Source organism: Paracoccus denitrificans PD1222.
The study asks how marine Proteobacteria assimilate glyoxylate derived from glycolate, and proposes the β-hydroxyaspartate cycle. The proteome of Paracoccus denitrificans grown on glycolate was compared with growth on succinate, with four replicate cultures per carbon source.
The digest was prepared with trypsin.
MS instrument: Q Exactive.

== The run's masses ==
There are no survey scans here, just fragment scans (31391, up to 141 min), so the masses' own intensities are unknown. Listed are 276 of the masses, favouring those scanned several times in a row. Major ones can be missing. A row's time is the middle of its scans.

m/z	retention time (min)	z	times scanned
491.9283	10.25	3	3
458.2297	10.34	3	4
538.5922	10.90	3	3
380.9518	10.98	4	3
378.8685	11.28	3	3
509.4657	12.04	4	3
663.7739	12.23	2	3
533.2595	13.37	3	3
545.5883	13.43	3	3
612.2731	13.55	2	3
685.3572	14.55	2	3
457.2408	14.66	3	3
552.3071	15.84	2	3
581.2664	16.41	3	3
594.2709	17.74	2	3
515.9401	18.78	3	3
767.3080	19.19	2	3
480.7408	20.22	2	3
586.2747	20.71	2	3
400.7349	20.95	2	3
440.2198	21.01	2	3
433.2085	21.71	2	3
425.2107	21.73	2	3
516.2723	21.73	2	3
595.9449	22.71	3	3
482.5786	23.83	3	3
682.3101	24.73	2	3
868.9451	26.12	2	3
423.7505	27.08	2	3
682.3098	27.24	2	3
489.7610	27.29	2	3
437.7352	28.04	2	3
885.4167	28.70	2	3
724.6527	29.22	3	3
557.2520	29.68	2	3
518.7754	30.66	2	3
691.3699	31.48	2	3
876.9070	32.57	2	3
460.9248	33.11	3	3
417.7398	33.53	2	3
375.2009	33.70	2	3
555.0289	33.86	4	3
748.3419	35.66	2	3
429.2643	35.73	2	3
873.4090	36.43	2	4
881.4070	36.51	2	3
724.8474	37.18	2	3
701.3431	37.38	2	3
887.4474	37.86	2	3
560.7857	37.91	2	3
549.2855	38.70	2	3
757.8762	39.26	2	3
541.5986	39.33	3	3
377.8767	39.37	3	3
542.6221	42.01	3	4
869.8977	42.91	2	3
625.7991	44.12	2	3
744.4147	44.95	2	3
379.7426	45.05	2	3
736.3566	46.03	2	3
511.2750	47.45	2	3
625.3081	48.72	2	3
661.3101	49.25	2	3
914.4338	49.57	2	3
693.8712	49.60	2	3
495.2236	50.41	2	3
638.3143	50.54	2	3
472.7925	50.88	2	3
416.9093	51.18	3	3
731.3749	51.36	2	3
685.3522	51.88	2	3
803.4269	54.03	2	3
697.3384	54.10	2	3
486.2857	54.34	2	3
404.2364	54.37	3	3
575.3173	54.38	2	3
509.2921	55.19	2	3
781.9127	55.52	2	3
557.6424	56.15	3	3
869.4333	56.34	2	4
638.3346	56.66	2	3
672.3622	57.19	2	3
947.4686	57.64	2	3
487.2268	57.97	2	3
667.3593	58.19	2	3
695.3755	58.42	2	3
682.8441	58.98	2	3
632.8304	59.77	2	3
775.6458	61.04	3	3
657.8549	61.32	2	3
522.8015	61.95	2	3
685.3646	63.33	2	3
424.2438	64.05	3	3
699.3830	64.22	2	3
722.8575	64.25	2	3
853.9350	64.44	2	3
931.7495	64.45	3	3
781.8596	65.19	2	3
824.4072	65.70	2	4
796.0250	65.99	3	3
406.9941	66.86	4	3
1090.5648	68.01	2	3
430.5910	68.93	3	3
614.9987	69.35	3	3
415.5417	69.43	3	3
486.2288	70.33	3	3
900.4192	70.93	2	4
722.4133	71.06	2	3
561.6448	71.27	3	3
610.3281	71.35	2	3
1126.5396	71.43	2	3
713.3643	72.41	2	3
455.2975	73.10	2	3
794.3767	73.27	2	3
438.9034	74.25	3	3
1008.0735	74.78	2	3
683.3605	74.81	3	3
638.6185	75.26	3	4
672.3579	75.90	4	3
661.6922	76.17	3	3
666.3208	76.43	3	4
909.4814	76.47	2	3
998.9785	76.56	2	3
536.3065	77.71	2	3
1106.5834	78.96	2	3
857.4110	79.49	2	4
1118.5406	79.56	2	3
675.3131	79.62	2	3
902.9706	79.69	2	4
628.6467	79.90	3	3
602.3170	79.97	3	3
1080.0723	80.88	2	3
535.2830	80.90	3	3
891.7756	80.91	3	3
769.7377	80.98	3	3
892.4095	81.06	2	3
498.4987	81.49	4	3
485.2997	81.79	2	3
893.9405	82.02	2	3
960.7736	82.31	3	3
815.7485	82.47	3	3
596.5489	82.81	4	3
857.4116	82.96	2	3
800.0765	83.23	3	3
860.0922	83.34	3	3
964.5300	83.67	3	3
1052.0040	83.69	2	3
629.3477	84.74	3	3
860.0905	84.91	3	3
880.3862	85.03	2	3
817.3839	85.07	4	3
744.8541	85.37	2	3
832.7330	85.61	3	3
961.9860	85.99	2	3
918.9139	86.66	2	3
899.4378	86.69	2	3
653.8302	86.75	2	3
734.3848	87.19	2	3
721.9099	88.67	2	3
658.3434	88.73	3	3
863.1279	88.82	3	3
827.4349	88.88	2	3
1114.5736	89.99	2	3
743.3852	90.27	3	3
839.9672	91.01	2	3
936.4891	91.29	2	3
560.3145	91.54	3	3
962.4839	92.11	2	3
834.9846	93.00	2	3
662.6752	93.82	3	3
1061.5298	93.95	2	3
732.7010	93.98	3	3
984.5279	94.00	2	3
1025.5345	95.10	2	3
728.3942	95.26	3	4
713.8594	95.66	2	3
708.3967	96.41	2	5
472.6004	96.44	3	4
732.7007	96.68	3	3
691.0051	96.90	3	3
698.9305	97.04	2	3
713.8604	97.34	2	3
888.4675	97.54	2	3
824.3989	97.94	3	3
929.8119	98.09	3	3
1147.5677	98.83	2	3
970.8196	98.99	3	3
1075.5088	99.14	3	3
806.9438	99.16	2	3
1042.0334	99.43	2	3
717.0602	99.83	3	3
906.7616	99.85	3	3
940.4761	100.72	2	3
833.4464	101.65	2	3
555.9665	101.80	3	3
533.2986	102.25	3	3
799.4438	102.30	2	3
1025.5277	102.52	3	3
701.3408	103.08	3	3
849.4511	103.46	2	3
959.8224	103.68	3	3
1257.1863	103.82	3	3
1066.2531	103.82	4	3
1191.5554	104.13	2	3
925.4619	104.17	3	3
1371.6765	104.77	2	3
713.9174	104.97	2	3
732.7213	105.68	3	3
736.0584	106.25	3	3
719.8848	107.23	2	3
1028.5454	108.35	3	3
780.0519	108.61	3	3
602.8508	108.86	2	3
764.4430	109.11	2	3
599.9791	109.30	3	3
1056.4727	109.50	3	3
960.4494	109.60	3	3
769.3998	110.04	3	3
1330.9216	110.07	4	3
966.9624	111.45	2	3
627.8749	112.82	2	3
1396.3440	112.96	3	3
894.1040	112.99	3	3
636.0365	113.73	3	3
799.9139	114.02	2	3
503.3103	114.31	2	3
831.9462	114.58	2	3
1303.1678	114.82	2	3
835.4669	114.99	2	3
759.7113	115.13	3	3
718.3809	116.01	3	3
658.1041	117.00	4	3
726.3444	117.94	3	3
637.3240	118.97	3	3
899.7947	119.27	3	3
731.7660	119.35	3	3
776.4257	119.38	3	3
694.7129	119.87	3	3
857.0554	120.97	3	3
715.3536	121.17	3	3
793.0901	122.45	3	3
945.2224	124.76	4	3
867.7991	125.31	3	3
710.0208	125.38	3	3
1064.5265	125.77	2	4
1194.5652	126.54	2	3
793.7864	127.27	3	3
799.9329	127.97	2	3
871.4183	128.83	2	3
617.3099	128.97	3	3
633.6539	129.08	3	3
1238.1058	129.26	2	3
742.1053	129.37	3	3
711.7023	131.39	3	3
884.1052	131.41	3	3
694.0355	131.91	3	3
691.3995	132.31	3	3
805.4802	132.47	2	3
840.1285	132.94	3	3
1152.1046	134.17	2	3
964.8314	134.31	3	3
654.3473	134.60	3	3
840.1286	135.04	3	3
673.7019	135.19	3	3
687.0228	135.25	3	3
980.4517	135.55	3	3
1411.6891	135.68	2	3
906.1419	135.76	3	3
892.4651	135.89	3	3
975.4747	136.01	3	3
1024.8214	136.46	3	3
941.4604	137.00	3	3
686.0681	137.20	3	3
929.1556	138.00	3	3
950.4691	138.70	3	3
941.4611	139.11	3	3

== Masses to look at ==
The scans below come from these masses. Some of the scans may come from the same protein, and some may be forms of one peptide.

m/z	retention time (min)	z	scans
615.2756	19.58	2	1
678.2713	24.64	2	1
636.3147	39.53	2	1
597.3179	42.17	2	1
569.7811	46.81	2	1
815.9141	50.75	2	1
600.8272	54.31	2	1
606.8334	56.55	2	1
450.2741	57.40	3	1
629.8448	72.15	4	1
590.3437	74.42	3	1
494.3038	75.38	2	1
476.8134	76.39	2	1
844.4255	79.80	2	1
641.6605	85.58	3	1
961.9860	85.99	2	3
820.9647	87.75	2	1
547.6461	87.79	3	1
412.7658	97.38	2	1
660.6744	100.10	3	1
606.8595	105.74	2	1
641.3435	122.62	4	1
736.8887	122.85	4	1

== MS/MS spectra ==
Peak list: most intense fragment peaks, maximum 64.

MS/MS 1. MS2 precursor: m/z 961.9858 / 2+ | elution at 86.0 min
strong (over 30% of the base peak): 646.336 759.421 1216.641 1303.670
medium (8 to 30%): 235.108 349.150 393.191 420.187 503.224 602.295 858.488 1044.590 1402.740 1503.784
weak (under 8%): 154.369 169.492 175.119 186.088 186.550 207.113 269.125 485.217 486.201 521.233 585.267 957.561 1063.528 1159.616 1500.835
Peak labels: y1 at 175.119 | y3 at 393.191 | y6 at 646.336 | y7 at 759.421 | y8 at 858.488 | y9 at 957.561 | y10 at 1044.590 | y11 at 1159.616 | y12 at 1216.641 | y13 at 1303.670 | y14 at 1402.740 | y15 at 1503.784 | b2 at 235.108 | b3 at 349.150 | b4 at 420.187 | b5 at 521.233 | b5-H2O at 503.224 | b6-H2O at 602.295 | a2 at 207.113 | internal-NA at 186.088
Best match: SFNATVSGDSVVLPGVMSR (0.99)
From: inorganic diphosphatase (Pden_3659, A1B882)

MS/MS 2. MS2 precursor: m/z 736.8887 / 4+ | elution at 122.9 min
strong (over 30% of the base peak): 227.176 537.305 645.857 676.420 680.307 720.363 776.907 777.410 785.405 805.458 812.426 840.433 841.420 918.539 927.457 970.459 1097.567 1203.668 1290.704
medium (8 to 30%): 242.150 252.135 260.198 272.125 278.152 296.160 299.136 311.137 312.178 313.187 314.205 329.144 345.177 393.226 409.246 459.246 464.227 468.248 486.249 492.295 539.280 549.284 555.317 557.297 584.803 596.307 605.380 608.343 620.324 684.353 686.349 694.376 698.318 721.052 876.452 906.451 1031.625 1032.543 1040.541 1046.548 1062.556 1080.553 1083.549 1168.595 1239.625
Peak labels: y2 at 312.178 | y3 at 459.246 | y4 at 596.307 | y6 at 840.433 | y7 at 927.457 | y7 2+ at 464.227 | y8 at 1040.541 | y9 at 1097.567 | y9 2+ at 549.284 | y10 at 1168.595 | y10 2+ at 584.803 | y11 at 1239.625 | y11 2+ at 620.324 | y13 2+ at 720.363 | y14 2+ at 776.907 | y15 2+ at 812.426 | y16 2+ at 876.452 | b2 at 227.176 | b5 at 555.317 | b6 at 684.353 | b7 at 785.405 | b10 at 1080.553 | b5-H2O at 537.305 | b10-H2O at 1062.556 | internal-LQ at 242.150 | internal-AEA at 272.125 | internal-TPP-H2O at 278.152 | internal-TPP at 296.160 | internal-EQA-H2O at 311.137 | internal-LQA at 313.187 | internal-EQA at 329.144 | internal-PPTL at 409.246 | internal-PPTLQA at 608.343 | y14 2+ 13C at 777.410
Best match: LIEQAETPPTLQALAEAAGLSPFHFHR (0.99)
From: methylated-DNA--[protein]-cysteine S-methyltransferase (Pden_4239, A1B9V9)

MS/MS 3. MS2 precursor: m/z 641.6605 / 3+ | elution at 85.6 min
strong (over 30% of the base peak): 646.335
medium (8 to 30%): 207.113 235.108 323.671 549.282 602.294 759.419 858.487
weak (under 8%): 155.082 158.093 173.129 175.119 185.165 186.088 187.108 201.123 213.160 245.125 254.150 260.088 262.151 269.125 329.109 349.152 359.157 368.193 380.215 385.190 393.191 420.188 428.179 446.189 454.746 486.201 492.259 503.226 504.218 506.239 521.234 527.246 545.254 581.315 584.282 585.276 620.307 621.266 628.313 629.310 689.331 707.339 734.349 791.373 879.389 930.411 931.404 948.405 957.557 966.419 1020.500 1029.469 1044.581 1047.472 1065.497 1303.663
The same neutral mass as scan 1, in a different charge state and at about the same time. The peaks in common include scan 1's y1, y3, y6, y7, y8, y9, y10 and y13.
Peak labels: y1 at 175.119 | y2 at 262.151 | y3 at 393.191 | y4 at 492.259 | y5 at 549.282 | y6 at 646.335 | y6 2+ at 323.671 | y7 at 759.419 | y7 2+ at 380.215 | y8 at 858.487 | y9 at 957.557 | y10 at 1044.581 | y13 at 1303.663 | b2 at 235.108 | b3 at 349.152 | b4 at 420.188 | b5 at 521.234 | b6 at 620.307 | b7 at 707.339 | b9 at 879.389 | b10 at 966.419 | b11 at 1065.497 | y1-NH3 at 158.093 | y2-NH3 at 245.125 | y6-NH3 at 629.310 | b5-H2O at 503.226 | b6-H2O at 602.294 | b7-H2O at 689.331 | b10-H2O at 948.405 | b11-H2O at 1047.472 | a2 at 207.113 | internal-PG at 155.082 | internal-TV-CO at 173.129 | internal-VL-CO at 185.165 | internal-NA at 186.088 | internal-VS at 187.108 | internal-TV at 201.123 | internal-VL at 213.160 | internal-PGV at 254.150 | internal-SGD at 260.088 | internal-VSGD at 359.157 | internal-PGVM at 385.190
Best match: SFNATVSGDSVVLPGVMSR (0.99)
From: inorganic diphosphatase (Pden_3659, A1B882)
Further peaks fit a co-eluting peptide: LTHPEELAELGLDEAMR, charge 3, m/z 641.99; its peaks: y4 at 506.239 | y5 at 621.266 | y6 at 734.349 | y7 at 791.373 | b9 at 1020.500

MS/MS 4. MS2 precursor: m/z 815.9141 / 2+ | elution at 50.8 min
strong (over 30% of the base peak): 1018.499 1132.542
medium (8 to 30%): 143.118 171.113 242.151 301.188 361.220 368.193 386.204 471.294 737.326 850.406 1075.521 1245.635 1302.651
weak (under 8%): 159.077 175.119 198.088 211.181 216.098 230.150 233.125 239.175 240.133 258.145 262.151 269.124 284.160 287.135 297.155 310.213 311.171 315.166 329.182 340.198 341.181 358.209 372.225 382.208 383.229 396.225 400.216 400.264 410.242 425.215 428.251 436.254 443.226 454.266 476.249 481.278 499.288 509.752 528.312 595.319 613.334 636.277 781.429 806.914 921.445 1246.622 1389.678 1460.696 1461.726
Peak labels: y1 at 175.119 | y2 at 262.151 | y3 at 361.220 | y4 at 476.249 | y5 at 636.277 | y6 at 737.326 | y7 at 850.406 | y8 at 921.445 | y9 at 1018.499 | y9 2+ at 509.752 | y10 at 1075.521 | y11 at 1132.542 | y12 at 1245.635 | y13 at 1302.651 | y14 at 1389.678 | b2 at 171.113 | b3 at 242.151 | b4 at 329.182 | b5 at 386.204 | b6 at 499.288 | b8 at 613.334 | b10 at 781.429 | b4-H2O at 311.171 | b5-H2O at 368.193 | b6-H2O at 481.278 | b8-H2O at 595.319 | a2 at 143.118 | a4 at 301.188 | a5 at 358.209 | a6 at 471.294 | precursor-H2O 2+ at 806.914 | internal-AS at 159.077 | internal-ASG-H2O at 198.088 | internal-ASG at 216.098 | internal-VAS-H2O at 240.133 | internal-VAS at 258.145 | internal-VASG at 315.166 | internal-PAIT at 383.229
Best match: AVASGIGGPAITC(cam)DVSR (0.99)
From: Short-chain dehydrogenase/reductase SDR (Pden_1255, A1B1G6)

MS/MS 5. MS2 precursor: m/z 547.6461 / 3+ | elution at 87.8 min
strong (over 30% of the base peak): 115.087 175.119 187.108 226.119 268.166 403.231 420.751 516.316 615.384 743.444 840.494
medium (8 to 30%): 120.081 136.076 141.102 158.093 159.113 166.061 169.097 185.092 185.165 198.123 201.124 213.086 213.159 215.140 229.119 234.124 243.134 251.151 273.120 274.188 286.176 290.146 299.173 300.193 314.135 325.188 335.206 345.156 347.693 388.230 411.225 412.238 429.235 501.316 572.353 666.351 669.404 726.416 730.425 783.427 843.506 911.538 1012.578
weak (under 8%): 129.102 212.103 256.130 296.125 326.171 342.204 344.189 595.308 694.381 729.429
Peak labels: y1 at 175.119 | y2 at 290.146 | y3 at 403.231 | y4 at 516.316 | y5 at 615.384 | y6 at 743.444 | y7 at 840.494 | y7 2+ at 420.751 | y8 at 911.538 | y9 at 1012.578 | b2 at 187.108 | b3 at 286.176 | y1-NH3 at 158.093 | y2-NH3 at 273.120 | y6-NH3 at 726.416 | y7-NH3 2+ at 412.238 | b2-H2O at 169.097 | b3-H2O at 268.166 | b8-H2O at 783.427 | a2 at 159.113 | internal-VL-CO at 185.165 | internal-PQ-CO at 198.123 | internal-LD-CO at 201.124 | internal-VL at 213.159 | internal-LE-CO at 215.140 | internal-PQ at 226.119 | internal-LD at 229.119 | internal-LE at 243.134 | internal-SVL at 300.193 | internal-PQV at 325.188 | internal-VLE at 342.204 | internal-SVLE at 429.235
Best match: VSVLETTAPQVLLDR (0.99)
From: inorganic diphosphatase (Pden_3659, A1B882)

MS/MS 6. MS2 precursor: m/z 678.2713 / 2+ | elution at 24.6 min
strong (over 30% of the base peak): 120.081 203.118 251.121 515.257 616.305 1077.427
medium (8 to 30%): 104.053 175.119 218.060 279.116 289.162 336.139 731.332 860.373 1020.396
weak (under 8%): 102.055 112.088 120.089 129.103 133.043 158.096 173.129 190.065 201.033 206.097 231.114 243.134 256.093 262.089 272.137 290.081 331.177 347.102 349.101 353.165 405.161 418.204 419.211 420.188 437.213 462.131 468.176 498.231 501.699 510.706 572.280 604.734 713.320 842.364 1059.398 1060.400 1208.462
Peak labels: y1 at 175.119 | y2 at 289.162 | y3 at 418.204 | y4 at 515.257 | y5 at 616.305 | y6 at 731.332 | y7 at 860.373 | y8 at 1020.396 | y8 2+ at 510.706 | y9 at 1077.427 | y10 at 1208.462 | y10 2+ at 604.734 | b2 at 279.116 | b3 at 336.139 | y2-NH3 at 272.137 | y4-NH3 at 498.231 | y6-H2O at 713.320 | y7-H2O at 842.364 | y8-H2O 2+ at 501.699 | y9-NH3 at 1060.400 | a2 at 251.121 | internal-GC(cam)-CO at 190.065 | internal-GC(cam) at 218.060 | internal-C(cam)E at 290.081 | internal-GC(cam)E at 347.102 | internal-MGC(cam) at 349.101 | internal-GC(cam)ED at 462.131 | imm(E) at 102.055 | imm(M) at 104.053 | imm(R-NH3) at 112.088 | imm(F) at 120.081 | imm(C(cam)) at 133.043
Best match: FMGC(cam)EDTPENR (0.99)
From: Short-chain dehydrogenase/reductase SDR (Pden_1255, A1B1G6)

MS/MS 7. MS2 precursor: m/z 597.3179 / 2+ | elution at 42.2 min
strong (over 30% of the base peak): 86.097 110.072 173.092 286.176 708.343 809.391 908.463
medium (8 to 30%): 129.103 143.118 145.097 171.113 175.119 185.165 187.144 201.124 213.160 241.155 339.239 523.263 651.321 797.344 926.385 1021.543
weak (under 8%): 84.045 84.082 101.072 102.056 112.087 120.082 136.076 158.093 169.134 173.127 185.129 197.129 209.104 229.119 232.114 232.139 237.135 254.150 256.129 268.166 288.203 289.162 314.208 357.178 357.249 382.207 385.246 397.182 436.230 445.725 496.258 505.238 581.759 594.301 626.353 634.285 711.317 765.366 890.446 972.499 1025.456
Peak labels: y1 at 175.119 | y2 at 232.139 | y4 at 436.230 | y5 at 523.263 | y6 at 594.301 | y7 at 651.321 | y8 at 708.343 | y9 at 809.391 | y10 at 908.463 | y11 at 1021.543 | b2 at 173.092 | b3 at 286.176 | b4 at 385.246 | y1-NH3 at 158.093 | y10-H2O at 890.446 | y10-H2O 2+ at 445.725 | b3-H2O at 268.166 | a2 at 145.097 | a4 at 357.249 | internal-VT-CO at 173.127 | internal-AL at 185.129 | internal-LV-CO at 185.165 | internal-VT at 201.124 | internal-LV at 213.160 | internal-LVT at 314.208 | imm(L/I) at 86.097 | imm(R-NH3) at 112.087 | imm(F) at 120.082
Best match: TALVTGGASGFGR (0.99)
From: Short-chain dehydrogenase/reductase SDR (Pden_1255, A1B1G6)

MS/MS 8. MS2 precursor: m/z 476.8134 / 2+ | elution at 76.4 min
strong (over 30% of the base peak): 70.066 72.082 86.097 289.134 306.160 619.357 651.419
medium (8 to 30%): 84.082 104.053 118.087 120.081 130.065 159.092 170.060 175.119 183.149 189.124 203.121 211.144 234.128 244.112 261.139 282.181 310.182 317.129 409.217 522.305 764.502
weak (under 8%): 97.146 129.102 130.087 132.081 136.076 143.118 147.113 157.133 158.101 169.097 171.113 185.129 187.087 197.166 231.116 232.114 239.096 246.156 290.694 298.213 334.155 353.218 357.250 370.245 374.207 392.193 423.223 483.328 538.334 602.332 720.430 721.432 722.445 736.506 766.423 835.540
Peak labels: y1 at 118.087 | y2 at 189.124 | b3 at 370.245 | b4 at 483.328 | b5 2+ at 290.694 | b6 at 651.419 | b7 at 764.502 | b8 at 835.540 | y2-H2O at 171.113 | b3-NH3 at 353.218 | b5-NH3 2+ at 282.181 | a7 at 736.506 | imm(P) at 70.066 | imm(V) at 72.082 | imm(K-NH3) at 84.082 | imm(L/I) at 86.097
Best match: KQIIPALAV (0.99)
From: inorganic diphosphatase (Pden_3659, A1B882)
Further peaks fit a co-eluting peptide: WFPLYAR, charge 2, m/z 476.76; its peaks: y1 at 175.119 | y2 at 246.156 | b2 at 334.155 | y3 at 409.217 | y4 at 522.305 | y5 at 619.357 | y6 at 766.423

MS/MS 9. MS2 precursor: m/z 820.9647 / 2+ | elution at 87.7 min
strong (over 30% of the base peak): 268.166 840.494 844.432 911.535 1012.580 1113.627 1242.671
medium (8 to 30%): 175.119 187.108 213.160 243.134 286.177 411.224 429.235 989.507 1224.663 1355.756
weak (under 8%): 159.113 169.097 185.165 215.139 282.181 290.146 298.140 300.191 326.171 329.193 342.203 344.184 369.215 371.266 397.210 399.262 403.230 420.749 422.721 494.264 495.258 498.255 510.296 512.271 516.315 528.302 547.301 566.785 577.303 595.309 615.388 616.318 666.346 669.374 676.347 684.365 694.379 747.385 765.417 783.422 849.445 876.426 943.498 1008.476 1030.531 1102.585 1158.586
The same neutral mass as scan 5, at another charge and at about the same time. The peaks in common include that scan's y2, y3, y4, y5, y7, y7 2+, y8 and y9.
Peak labels: y1 at 175.119 | y2 at 290.146 | y3 at 403.230 | y4 at 516.315 | y5 at 615.388 | y7 at 840.494 | y7 2+ at 420.749 | y8 at 911.535 | y9 at 1012.580 | y10 at 1113.627 | y11 at 1242.671 | y12 at 1355.756 | b2 at 187.108 | b3 at 286.177 | b4 at 399.262 | b5 at 528.302 | y11-H2O at 1224.663 | y12-H2O 2+ at 669.374 | b2-H2O at 169.097 | b3-H2O at 268.166 | b5-H2O at 510.296 | b8-H2O at 783.422 | a2 at 159.113 | a4 at 371.266 | internal-VL-CO at 185.165 | internal-VL at 213.160 | internal-LE-CO at 215.139 | internal-LE at 243.134 | internal-SVL-H2O at 282.181 | internal-SVL at 300.191 | internal-LET-H2O at 326.171 | internal-VLE at 342.203 | internal-LET at 344.184 | internal-SVLE at 429.235
Best match: VSVLETTAPQVLLDR (0.99)
From: inorganic diphosphatase (Pden_3659, A1B882)
Further peaks fit a co-eluting peptide: VPGHEIGGEIIEAGASVPAEFAPGR, charge 3, m/z 820.76; its peaks: y3 at 329.193 | y5 at 547.301 | y6 at 676.347 | b8 at 747.385 | y8 at 844.432 | b9 at 876.426 | y9 at 943.498 | b10 at 989.507 | y10 at 1030.531 | b11 at 1102.585 | y12 at 1158.586

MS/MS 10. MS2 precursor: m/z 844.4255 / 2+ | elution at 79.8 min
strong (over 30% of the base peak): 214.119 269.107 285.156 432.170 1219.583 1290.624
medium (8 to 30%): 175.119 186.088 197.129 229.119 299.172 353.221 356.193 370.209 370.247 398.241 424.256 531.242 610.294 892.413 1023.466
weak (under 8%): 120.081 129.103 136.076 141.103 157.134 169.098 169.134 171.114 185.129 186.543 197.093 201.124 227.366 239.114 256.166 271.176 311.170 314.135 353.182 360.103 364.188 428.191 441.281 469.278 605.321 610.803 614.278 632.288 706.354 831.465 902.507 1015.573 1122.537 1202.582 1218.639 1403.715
Peak labels: y1 at 175.119 | y6 at 706.354 | y9 at 1023.466 | y10 at 1122.537 | y11 at 1219.583 | y11 2+ at 610.294 | y12 at 1290.624 | y13 at 1403.715 | b2 at 214.119 | b3 at 285.156 | b4 at 398.241 | b5 at 469.278 | b2-NH3 at 197.093 | a4 at 370.247 | a5 at 441.281 | internal-AP-CO at 141.103 | internal-AI-CO at 157.134 | internal-AP at 169.098 | internal-PV-CO at 169.134 | internal-AI at 185.129 | internal-NA at 186.088 | internal-PV at 197.129 | internal-AIA at 256.166 | internal-NAI at 299.172 | internal-AIAP at 353.221 | internal-NAIA at 370.209
Best match: VNAIAPVMGETGMLER (0.99)
From: Short-chain dehydrogenase/reductase SDR (Pden_1255, A1B1G6)

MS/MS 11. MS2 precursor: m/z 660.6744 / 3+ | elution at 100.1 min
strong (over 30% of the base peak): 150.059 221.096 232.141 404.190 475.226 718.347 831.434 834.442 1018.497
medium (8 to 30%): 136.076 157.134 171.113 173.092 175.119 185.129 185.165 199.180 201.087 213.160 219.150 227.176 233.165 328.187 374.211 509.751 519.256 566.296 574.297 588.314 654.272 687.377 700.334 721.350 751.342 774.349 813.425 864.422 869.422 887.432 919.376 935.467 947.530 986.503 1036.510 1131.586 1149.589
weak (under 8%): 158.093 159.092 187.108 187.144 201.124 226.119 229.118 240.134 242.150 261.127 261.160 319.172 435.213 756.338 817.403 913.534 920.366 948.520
Peak labels: y1 at 175.119 | y2 at 232.141 | y4 at 404.190 | y5 at 475.226 | y6 at 574.297 | y8 at 718.347 | y9 at 831.434 | b2 at 201.087 | b7 at 751.342 | b8 at 864.422 | b9 at 935.467 | b10 at 1036.510 | b11 at 1149.589 | y1-NH3 at 158.093 | y8-H2O at 700.334 | y9-H2O at 813.425 | b10-H2O at 1018.497 | b10-H2O 2+ at 509.751 | b11-H2O at 1131.586 | b11-H2O 2+ at 566.296 | a2 at 173.092 | internal-AL-CO at 157.134 | internal-LG at 171.113 | internal-AL at 185.129 | internal-SV at 187.108 | internal-LL-CO at 199.180 | internal-LL at 227.176
Best match: AEQDVHALATLLGSVAGDGR (0.99)
From: Exonuclease, RNase T and DNA polymerase III (Pden_0449, A1AZ69)

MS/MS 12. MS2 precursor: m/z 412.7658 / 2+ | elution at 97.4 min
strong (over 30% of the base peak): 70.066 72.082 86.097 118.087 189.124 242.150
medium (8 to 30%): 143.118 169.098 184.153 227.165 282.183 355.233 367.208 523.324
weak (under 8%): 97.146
Compared with scan 8, this peptide measures about 128.10 Da lighter. Recurring here: scan 8's y1 and y2. Shifted by that mass: that scan's b3 to 242.150 (b2 here), b4 to 355.233 (b3 here), b6 to 523.324 (b5 here).
Peak labels: y1 at 118.087 | y2 at 189.124 | b2 at 242.150 | b3 at 355.233 | b5 at 523.324 | internal-PA at 169.098 | internal-IPA at 282.183 | imm(P) at 70.066 | imm(V) at 72.082 | imm(L/I) at 86.097
Best match: QIIPALAV (0.99)
From: inorganic diphosphatase (Pden_3659, A1B882)

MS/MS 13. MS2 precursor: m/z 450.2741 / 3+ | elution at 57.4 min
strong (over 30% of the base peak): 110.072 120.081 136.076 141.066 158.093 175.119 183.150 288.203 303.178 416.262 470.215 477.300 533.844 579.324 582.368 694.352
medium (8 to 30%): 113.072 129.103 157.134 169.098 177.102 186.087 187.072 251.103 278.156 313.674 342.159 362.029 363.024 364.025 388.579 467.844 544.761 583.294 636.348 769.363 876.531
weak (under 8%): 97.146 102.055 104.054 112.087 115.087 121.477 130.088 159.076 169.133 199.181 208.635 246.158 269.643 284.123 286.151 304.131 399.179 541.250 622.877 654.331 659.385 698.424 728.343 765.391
Peak labels: y1 at 175.119 | y2 at 288.203 | y6 at 698.424 | y8 2+ at 477.300 | y9 2+ at 533.844 | y10 2+ at 582.368 | y10 3+ at 388.579 | b2 at 186.087 | a2 at 158.093 | imm(E) at 102.055 | imm(R-NH3) at 112.087
Best match: NAPIVRPLAELR (0.99)
From: Pantothenate synthetase (panC, A1B2L1)

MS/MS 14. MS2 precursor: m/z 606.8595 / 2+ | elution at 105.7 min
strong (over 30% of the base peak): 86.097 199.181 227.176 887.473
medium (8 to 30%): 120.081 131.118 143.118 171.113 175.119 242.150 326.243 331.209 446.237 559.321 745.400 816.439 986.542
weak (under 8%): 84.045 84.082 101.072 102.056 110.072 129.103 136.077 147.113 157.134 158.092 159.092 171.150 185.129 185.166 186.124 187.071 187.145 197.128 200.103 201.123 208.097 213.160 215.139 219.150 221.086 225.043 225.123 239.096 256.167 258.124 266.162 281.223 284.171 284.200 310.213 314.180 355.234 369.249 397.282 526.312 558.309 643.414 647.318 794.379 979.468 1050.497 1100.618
Peak labels: y1 at 175.119 | y3 at 331.209 | y4 at 446.237 | y5 at 559.321 | y6 at 745.400 | y7 at 816.439 | y8 at 887.473 | y9 at 986.542 | b2 at 227.176 | b3 at 326.243 | b4 at 397.282 | y1-NH3 at 158.092 | y3-NH3 at 314.180 | a2 at 199.181 | internal-VA-CO at 143.118 | internal-VA at 171.113 | internal-LV-CO at 185.166 | internal-LV at 213.160 | internal-AW at 258.124 | internal-LVA at 284.200 | imm(L/I) at 86.097 | imm(W) at 159.092
Best match: LLVAAWLDGVR (0.99)
From: Pantothenate synthetase (panC, A1B2L1)
Further peaks fit a co-eluting peptide: IQLTLAQAGQFYAEHK, charge 3, m/z 606.66; its peaks: y1 at 147.113 | b2 at 242.150 | y2 at 284.171 | b3 at 355.234 | y5 at 647.318 | y6 at 794.379 | y8 at 979.468 | y9 at 1050.497

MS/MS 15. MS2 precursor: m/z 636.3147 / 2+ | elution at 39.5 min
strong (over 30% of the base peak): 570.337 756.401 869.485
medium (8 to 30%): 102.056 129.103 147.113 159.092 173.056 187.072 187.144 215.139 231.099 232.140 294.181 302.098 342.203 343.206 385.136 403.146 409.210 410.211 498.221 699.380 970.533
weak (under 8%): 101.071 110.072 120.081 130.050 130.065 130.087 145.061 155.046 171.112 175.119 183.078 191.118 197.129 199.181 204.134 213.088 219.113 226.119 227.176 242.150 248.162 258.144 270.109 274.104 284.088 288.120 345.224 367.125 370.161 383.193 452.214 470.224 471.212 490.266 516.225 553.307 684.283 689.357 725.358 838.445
Peak labels: y1 at 175.119 | y2 at 232.140 | y3 at 345.224 | y5 at 570.337 | y6 at 699.380 | y7 at 756.401 | y8 at 869.485 | y9 at 970.533 | b2 at 173.056 | b3 at 302.098 | b4 at 403.146 | b5 at 516.225 | y5-NH3 at 553.307 | b2-H2O at 155.046 | b3-H2O at 284.088 | b4-H2O at 385.136 | b5-H2O at 498.221 | b7-H2O at 684.283 | a2 at 145.061 | a3 at 274.104 | internal-LG at 171.112 | internal-GE at 187.072 | internal-TL-CO at 187.144 | internal-TL-H2O at 197.129 | internal-ET-H2O at 213.088 | internal-TL at 215.139 | internal-PQ at 226.119 | internal-ET at 231.099 | internal-QL at 242.150 | internal-GET-H2O at 270.109 | internal-GET at 288.120 | imm(Q) at 101.071 | imm(E) at 102.056
Best match: DGETLGEPQLGR (0.99)
From: Pantothenate synthetase (panC, A1B2L1)

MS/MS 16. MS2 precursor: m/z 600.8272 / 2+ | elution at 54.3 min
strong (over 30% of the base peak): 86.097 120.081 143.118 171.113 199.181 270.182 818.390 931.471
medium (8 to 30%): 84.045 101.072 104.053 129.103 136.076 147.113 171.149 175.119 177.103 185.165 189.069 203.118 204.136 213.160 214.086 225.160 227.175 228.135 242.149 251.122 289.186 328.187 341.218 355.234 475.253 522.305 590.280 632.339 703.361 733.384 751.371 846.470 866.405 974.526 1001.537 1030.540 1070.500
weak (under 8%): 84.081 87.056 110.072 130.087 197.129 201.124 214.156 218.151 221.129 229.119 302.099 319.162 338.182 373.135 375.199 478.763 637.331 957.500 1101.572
Peak labels: y1 at 147.113 | y2 at 218.151 | y3 at 289.186 | y5 at 475.253 | y6 at 590.280 | y7 at 703.361 | y8 at 818.390 | y9 at 931.471 | y10 at 1030.540 | y11 at 1101.572 | b2 at 171.113 | b3 at 270.182 | y1-H2O at 129.103 | y1-NH3 at 130.087 | y2-NH3 at 201.124 | a2 at 143.118 | internal-VL-CO at 185.165 | internal-VL at 213.160 | internal-LD at 229.119 | internal-DGE at 302.099 | internal-VLD at 328.187 | internal-DGEA at 373.135 | imm(E-H2O) at 84.045 | imm(K-NH3) at 84.081 | imm(L/I) at 86.097
Best match: VAVLDIDGEAAK (0.99)
From: Short-chain dehydrogenase/reductase SDR (Pden_1255, A1B1G6)
Further peaks fit a co-eluting peptide: LIQLTGTVAER, charge 2, m/z 600.85; its peaks: y1 at 175.119 | b2 at 227.175 | b3 at 355.234 | y3 at 375.199 | y6 at 632.339 | y7 at 733.384 | y8 at 846.470 | y9 at 974.526

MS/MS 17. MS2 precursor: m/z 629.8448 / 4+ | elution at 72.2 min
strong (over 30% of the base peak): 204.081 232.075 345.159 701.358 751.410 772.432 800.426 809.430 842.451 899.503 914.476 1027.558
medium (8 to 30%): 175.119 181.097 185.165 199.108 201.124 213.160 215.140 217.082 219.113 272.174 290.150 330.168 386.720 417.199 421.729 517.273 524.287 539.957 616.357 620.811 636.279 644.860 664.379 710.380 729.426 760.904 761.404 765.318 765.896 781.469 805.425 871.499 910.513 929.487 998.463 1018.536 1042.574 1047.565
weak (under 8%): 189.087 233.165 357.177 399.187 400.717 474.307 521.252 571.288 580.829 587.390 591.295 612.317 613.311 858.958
Peak labels: y1 at 175.119 | y4 at 474.307 | y5 at 587.390 | y7 at 781.469 | y8 at 910.513 | y9 at 1047.565 | y9 2+ at 524.287 | y10 2+ at 580.829 | y12 2+ at 644.860 | y13 2+ at 710.380 | y14 2+ at 760.904 | y15 2+ at 809.430 | y15 3+ at 539.957 | y16 2+ at 858.958 | b7 at 701.358 | b8 at 800.426 | b8 2+ at 400.717 | b9 at 899.503 | a8 at 772.432 | a9 at 871.499 | internal-PTMGAL at 571.288 | y14 2+ 13C at 761.404
Best match: SRGETIGVVPTMGALHEGHLSLVR (0.90)
From: Pantothenate synthetase (panC, A1B2L1)

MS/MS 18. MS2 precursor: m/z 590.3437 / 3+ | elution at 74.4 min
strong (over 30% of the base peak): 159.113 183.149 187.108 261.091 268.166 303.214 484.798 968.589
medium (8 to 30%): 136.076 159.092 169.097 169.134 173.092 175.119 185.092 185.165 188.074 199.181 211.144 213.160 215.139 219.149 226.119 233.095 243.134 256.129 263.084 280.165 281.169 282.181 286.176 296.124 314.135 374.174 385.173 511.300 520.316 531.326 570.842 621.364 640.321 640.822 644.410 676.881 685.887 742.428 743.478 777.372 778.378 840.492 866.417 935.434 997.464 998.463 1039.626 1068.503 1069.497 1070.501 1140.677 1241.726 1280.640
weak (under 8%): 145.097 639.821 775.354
Against scan 5, this peptide measures about 128.09 Da heavier. Recurring here: that scan's b2 and b3. Moved by the same mass: scan 5's y1 to 303.214 (y2 here), y3 to 531.326 (y4 here), y4 to 644.410 (y5 here), y5 to 743.478 (y6 here), y7 to 968.589 (y8 here).
Peak labels: y2 at 303.214 | y4 at 531.326 | y5 at 644.410 | y6 at 743.478 | y8 at 968.589 | y8 2+ at 484.798 | y9 at 1039.626 | y9 2+ at 520.316 | y10 at 1140.677 | y10 2+ at 570.842 | y11 at 1241.726 | y11 2+ at 621.364 | y12 2+ at 685.887 | y13 2+ at 742.428 | b2 at 187.108 | b3 at 286.176 | y12-H2O 2+ at 676.881 | b2-H2O at 169.097 | b3-H2O at 268.166 | a2 at 159.113 | internal-TA-CO at 145.097 | internal-TA at 173.092 | internal-VL-CO at 185.165 | internal-VL at 213.160 | internal-LE-CO at 215.139 | internal-PQ at 226.119 | internal-LE at 243.134
Best match: VSVLETTAPQVLLDRK (0.99)
From: inorganic diphosphatase (Pden_3659, A1B882)
Further peaks fit a co-eluting peptide: MEIIPLAGYTEDEKR, charge 3, m/z 588.97; its peaks: y1 at 175.119 | b2 at 261.091 | b3 at 374.174 | y6 at 777.372 | y8 at 997.464 | y9 at 1068.503

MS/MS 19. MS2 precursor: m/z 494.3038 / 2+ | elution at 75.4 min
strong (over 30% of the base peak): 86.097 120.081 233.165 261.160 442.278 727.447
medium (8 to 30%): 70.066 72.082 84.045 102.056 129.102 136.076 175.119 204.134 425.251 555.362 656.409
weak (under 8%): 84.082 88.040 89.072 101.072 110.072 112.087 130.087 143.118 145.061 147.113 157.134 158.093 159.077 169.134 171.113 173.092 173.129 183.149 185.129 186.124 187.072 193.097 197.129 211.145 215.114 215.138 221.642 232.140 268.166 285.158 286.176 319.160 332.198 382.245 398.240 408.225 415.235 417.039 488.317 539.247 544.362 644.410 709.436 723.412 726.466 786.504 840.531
Peak labels: y1 at 175.119 | y2 at 232.140 | y4 at 442.278 | y4 2+ at 221.642 | y5 at 555.362 | y6 at 656.409 | y7 at 727.447 | y8 at 840.531 | b2 at 261.160 | b3 at 332.198 | y1-NH3 at 158.093 | y2-NH3 at 215.114 | y4-NH3 at 425.251 | y7-H2O at 709.436 | b4-H2O at 415.235 | a2 at 233.165 | internal-LG-CO at 143.118 | internal-LA-CO at 157.134 | internal-LG at 171.113 | internal-AT at 173.092 | internal-IP-CO at 183.149 | internal-LA at 185.129 | internal-TI-H2O at 197.129 | internal-IP at 211.145 | internal-TI at 215.138 | internal-PLG at 268.166 | internal-LAT at 286.176 | imm(P) at 70.066 | imm(L/I) at 86.097 | imm(R-NH3) at 112.087 | imm(F) at 120.081
Best match: FLATIPLGR (0.99)
From: Short-chain dehydrogenase/reductase SDR (Pden_1255, A1B1G6)

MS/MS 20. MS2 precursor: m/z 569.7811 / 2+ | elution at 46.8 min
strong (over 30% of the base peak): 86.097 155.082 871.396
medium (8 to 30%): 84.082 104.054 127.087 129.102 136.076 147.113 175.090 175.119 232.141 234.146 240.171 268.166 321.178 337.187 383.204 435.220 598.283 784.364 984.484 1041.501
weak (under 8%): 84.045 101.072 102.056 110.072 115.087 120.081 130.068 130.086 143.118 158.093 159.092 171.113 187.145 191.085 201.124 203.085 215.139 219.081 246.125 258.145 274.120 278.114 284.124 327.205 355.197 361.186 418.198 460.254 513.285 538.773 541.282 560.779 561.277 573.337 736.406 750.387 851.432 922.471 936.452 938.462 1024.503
Peak labels: y1 at 147.113 | y2 at 234.146 | y3 at 321.178 | y4 at 435.220 | y5 at 598.283 | y6 at 784.364 | y7 at 871.396 | y8 at 984.484 | y9 at 1041.501 | b2 at 155.082 | b3 at 268.166 | b4 at 355.197 | b5 at 541.282 | y1-H2O at 129.102 | y1-NH3 at 130.086 | y4-NH3 at 418.198 | b4-H2O at 337.187 | a2 at 127.087 | a3 at 240.171 | a4 at 327.205 | a5 at 513.285 | precursor-H2O 2+ at 560.779 | internal-GL-CO at 143.118 | internal-GL at 171.113 | internal-LS at 201.124 | internal-SW-CO at 246.125 | internal-GLS at 258.145 | internal-SW at 274.120 | internal-YN at 278.114 | imm(K-NH3) at 84.082 | imm(L/I) at 86.097 | imm(Y) at 136.076 | imm(W) at 159.092 | precursor-H2O 2+ 13C at 561.277
Best match: PGLSWYNSSK (0.99)
From: Short-chain dehydrogenase/reductase SDR (Pden_1255, A1B1G6)

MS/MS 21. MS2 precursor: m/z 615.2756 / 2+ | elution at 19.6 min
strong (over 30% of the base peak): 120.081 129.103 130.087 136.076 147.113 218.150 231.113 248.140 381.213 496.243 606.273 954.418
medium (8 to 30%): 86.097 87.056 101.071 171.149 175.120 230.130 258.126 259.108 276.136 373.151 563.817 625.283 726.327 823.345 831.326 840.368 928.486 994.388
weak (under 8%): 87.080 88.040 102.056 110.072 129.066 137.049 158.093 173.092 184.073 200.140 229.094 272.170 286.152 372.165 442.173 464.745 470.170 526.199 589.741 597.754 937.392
Peak labels: y1 at 147.113 | y2 at 218.150 | y3 at 381.213 | y4 at 496.243 | y5 at 625.283 | y6 at 726.327 | y7 at 840.368 | y8 at 954.418 | b2 at 276.136 | y1-H2O at 129.103 | y1-NH3 at 130.087 | y2-H2O at 200.140 | y7-NH3 at 823.345 | y8-NH3 at 937.392 | b2-H2O at 258.126 | b2-NH3 at 259.108 | b3-H2O at 372.165 | b3-NH3 at 373.151 | b7-H2O at 831.326 | b8-H2O at 994.388 | a1 at 101.071 | a2 at 248.140 | precursor-H2O 2+ at 606.273 | internal-NN at 229.094 | imm(N) at 87.056 | imm(D) at 88.040 | imm(E) at 102.056 | imm(F) at 120.081 | imm(Y) at 136.076
Best match: QFNNTEDYAK (0.99)
From: Pantothenate synthetase (panC, A1B2L1)

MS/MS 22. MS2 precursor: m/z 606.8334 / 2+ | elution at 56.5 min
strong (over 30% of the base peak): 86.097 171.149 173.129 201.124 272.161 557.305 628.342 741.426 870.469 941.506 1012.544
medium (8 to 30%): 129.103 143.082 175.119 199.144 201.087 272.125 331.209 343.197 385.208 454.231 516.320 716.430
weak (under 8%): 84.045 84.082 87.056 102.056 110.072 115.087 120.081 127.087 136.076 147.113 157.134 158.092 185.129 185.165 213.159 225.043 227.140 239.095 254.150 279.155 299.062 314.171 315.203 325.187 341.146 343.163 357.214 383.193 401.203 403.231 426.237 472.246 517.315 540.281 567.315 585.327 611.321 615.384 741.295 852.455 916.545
Peak labels: y1 at 175.119 | y3 at 331.209 | y5 at 557.305 | y6 at 628.342 | y7 at 741.426 | y8 at 870.469 | y9 at 941.506 | y10 at 1012.544 | b2 at 201.124 | b3 at 272.161 | b4 at 343.197 | b6 at 585.327 | y1-NH3 at 158.092 | y5-NH3 at 540.281 | y6-NH3 at 611.321 | y8-H2O at 852.455 | b3-H2O at 254.150 | b4-H2O at 325.187 | b5-H2O at 454.231 | b6-H2O at 567.315 | a2 at 173.129 | a4 at 315.203 | internal-AA-CO at 115.087 | internal-AA at 143.082 | internal-LA-CO at 157.134 | internal-LA at 185.129 | internal-AE at 201.087 | internal-AAE at 272.125 | internal-AEL at 314.171 | internal-PEGV at 383.193 | internal-LAAE at 385.208 | imm(E-H2O) at 84.045 | imm(L/I) at 86.097 | imm(E) at 102.056
Best match: SLAAELAPEGVR (0.99)
From: Short-chain dehydrogenase/reductase SDR (Pden_1255, A1B1G6)
Further peaks fit a co-eluting peptide: VVSDKNEQTVTVLVER, charge 3, m/z 606.00; its peaks: b2 at 199.144 | b4 at 401.203 | y3 at 403.231 | y5 at 615.384 | y6 at 716.430 | y8 at 916.545

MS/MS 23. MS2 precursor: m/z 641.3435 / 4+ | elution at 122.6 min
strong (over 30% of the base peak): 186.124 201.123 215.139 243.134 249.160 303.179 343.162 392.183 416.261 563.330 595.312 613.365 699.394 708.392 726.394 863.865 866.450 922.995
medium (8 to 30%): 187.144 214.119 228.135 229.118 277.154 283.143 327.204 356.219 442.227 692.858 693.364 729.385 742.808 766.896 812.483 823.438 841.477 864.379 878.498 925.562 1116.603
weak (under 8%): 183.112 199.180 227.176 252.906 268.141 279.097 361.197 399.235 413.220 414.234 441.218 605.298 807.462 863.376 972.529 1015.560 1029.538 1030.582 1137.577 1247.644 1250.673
Peak labels: y2 at 361.197 | y4 at 595.312 | y5 at 708.392 | y6 at 807.462 | y7 at 878.498 | y8 at 1015.560 | y9 at 1116.603 | y10 at 1247.644 | y11 2+ at 692.858 | y14 2+ at 866.450 | y15 2+ at 922.995 | y16 2+ at 972.529 | y17 2+ at 1029.538 | b2 at 277.154 | b3 at 392.183 | a2 at 249.160 | internal-INV at 327.204 | internal-DIN at 343.162 | internal-NVLS at 414.234 | internal-DINV at 442.227 | y11 2+ 13C at 693.364
Best match: IYDINVLSIFHMTHAVLPHWR (0.99)
From: Short-chain dehydrogenase/reductase SDR (Pden_1255, A1B1G6)

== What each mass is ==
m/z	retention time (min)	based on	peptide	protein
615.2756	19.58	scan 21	QFNNTEDYAK	panC
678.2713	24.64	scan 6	FMGC(cam)EDTPENR	Short-chain dehydrogenase/reductase SDR (A1B1G6)
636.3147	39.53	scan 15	DGETLGEPQLGR	panC
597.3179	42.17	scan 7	TALVTGGASGFGR	Short-chain dehydrogenase/reductase SDR (A1B1G6)
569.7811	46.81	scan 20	PGLSWYNSSK	Short-chain dehydrogenase/reductase SDR (A1B1G6)
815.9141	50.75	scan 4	AVASGIGGPAITC(cam)DVSR	Short-chain dehydrogenase/reductase SDR (A1B1G6)
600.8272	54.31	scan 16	VAVLDIDGEAAK	Short-chain dehydrogenase/reductase SDR (A1B1G6)
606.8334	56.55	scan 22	SLAAELAPEGVR	Short-chain dehydrogenase/reductase SDR (A1B1G6)
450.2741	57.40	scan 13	NAPIVRPLAELR	panC
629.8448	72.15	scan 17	SRGETIGVVPTMGALHEGHLSLVR	panC
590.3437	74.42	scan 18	VSVLETTAPQVLLDRK	inorganic diphosphatase (A1B882)
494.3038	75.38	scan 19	FLATIPLGR	Short-chain dehydrogenase/reductase SDR (A1B1G6)
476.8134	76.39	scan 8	KQIIPALAV	inorganic diphosphatase (A1B882)
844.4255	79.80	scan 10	VNAIAPVMGETGMLER	Short-chain dehydrogenase/reductase SDR (A1B1G6)
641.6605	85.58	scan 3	SFNATVSGDSVVLPGVMSR	inorganic diphosphatase (A1B882)
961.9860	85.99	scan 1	SFNATVSGDSVVLPGVMSR	inorganic diphosphatase (A1B882)
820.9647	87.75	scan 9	VSVLETTAPQVLLDR	inorganic diphosphatase (A1B882)
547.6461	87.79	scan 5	VSVLETTAPQVLLDR	inorganic diphosphatase (A1B882)
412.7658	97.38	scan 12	QIIPALAV	inorganic diphosphatase (A1B882)
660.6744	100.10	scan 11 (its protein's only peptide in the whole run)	AEQDVHALATLLGSVAGDGR	Exonuclease, RNase T and DNA polymerase III (A1AZ69) (rests on one peptide)
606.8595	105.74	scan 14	LLVAAWLDGVR	panC
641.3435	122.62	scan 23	IYDINVLSIFHMTHAVLPHWR	Short-chain dehydrogenase/reductase SDR (A1B1G6)
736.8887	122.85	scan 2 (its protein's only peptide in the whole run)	LIEQAETPPTLQALAEAAGLSPFHFHR	methylated-DNA--[protein]-cysteine S-methyltransferase (A1B9V9) (rests on one peptide)

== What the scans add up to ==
- Scans 1, 3, 5, 8, 9, 12 and 18: 5 peptides of inorganic diphosphatase (Pden_3659, A1B882). These scans cover residues 216-231, 278-296 and 298-306 of its 306 residues.
- Scans 4, 6, 7, 10, 16, 19, 20, 22 and 23: 9 peptides of Short-chain dehydrogenase/reductase SDR (Pden_1255, A1B1G6). These scans cover residues 7-19, 32-60, 105-125, 145-154, 163-201 and 204-212 of its 247 residues.
- Scans 13, 14, 15, 17 and 21: 5 peptides of Pantothenate synthetase (panC, A1B2L1). These scans cover residues 2-13, 21-44, 63-72, 247-258 and 262-272 of its 282 residues.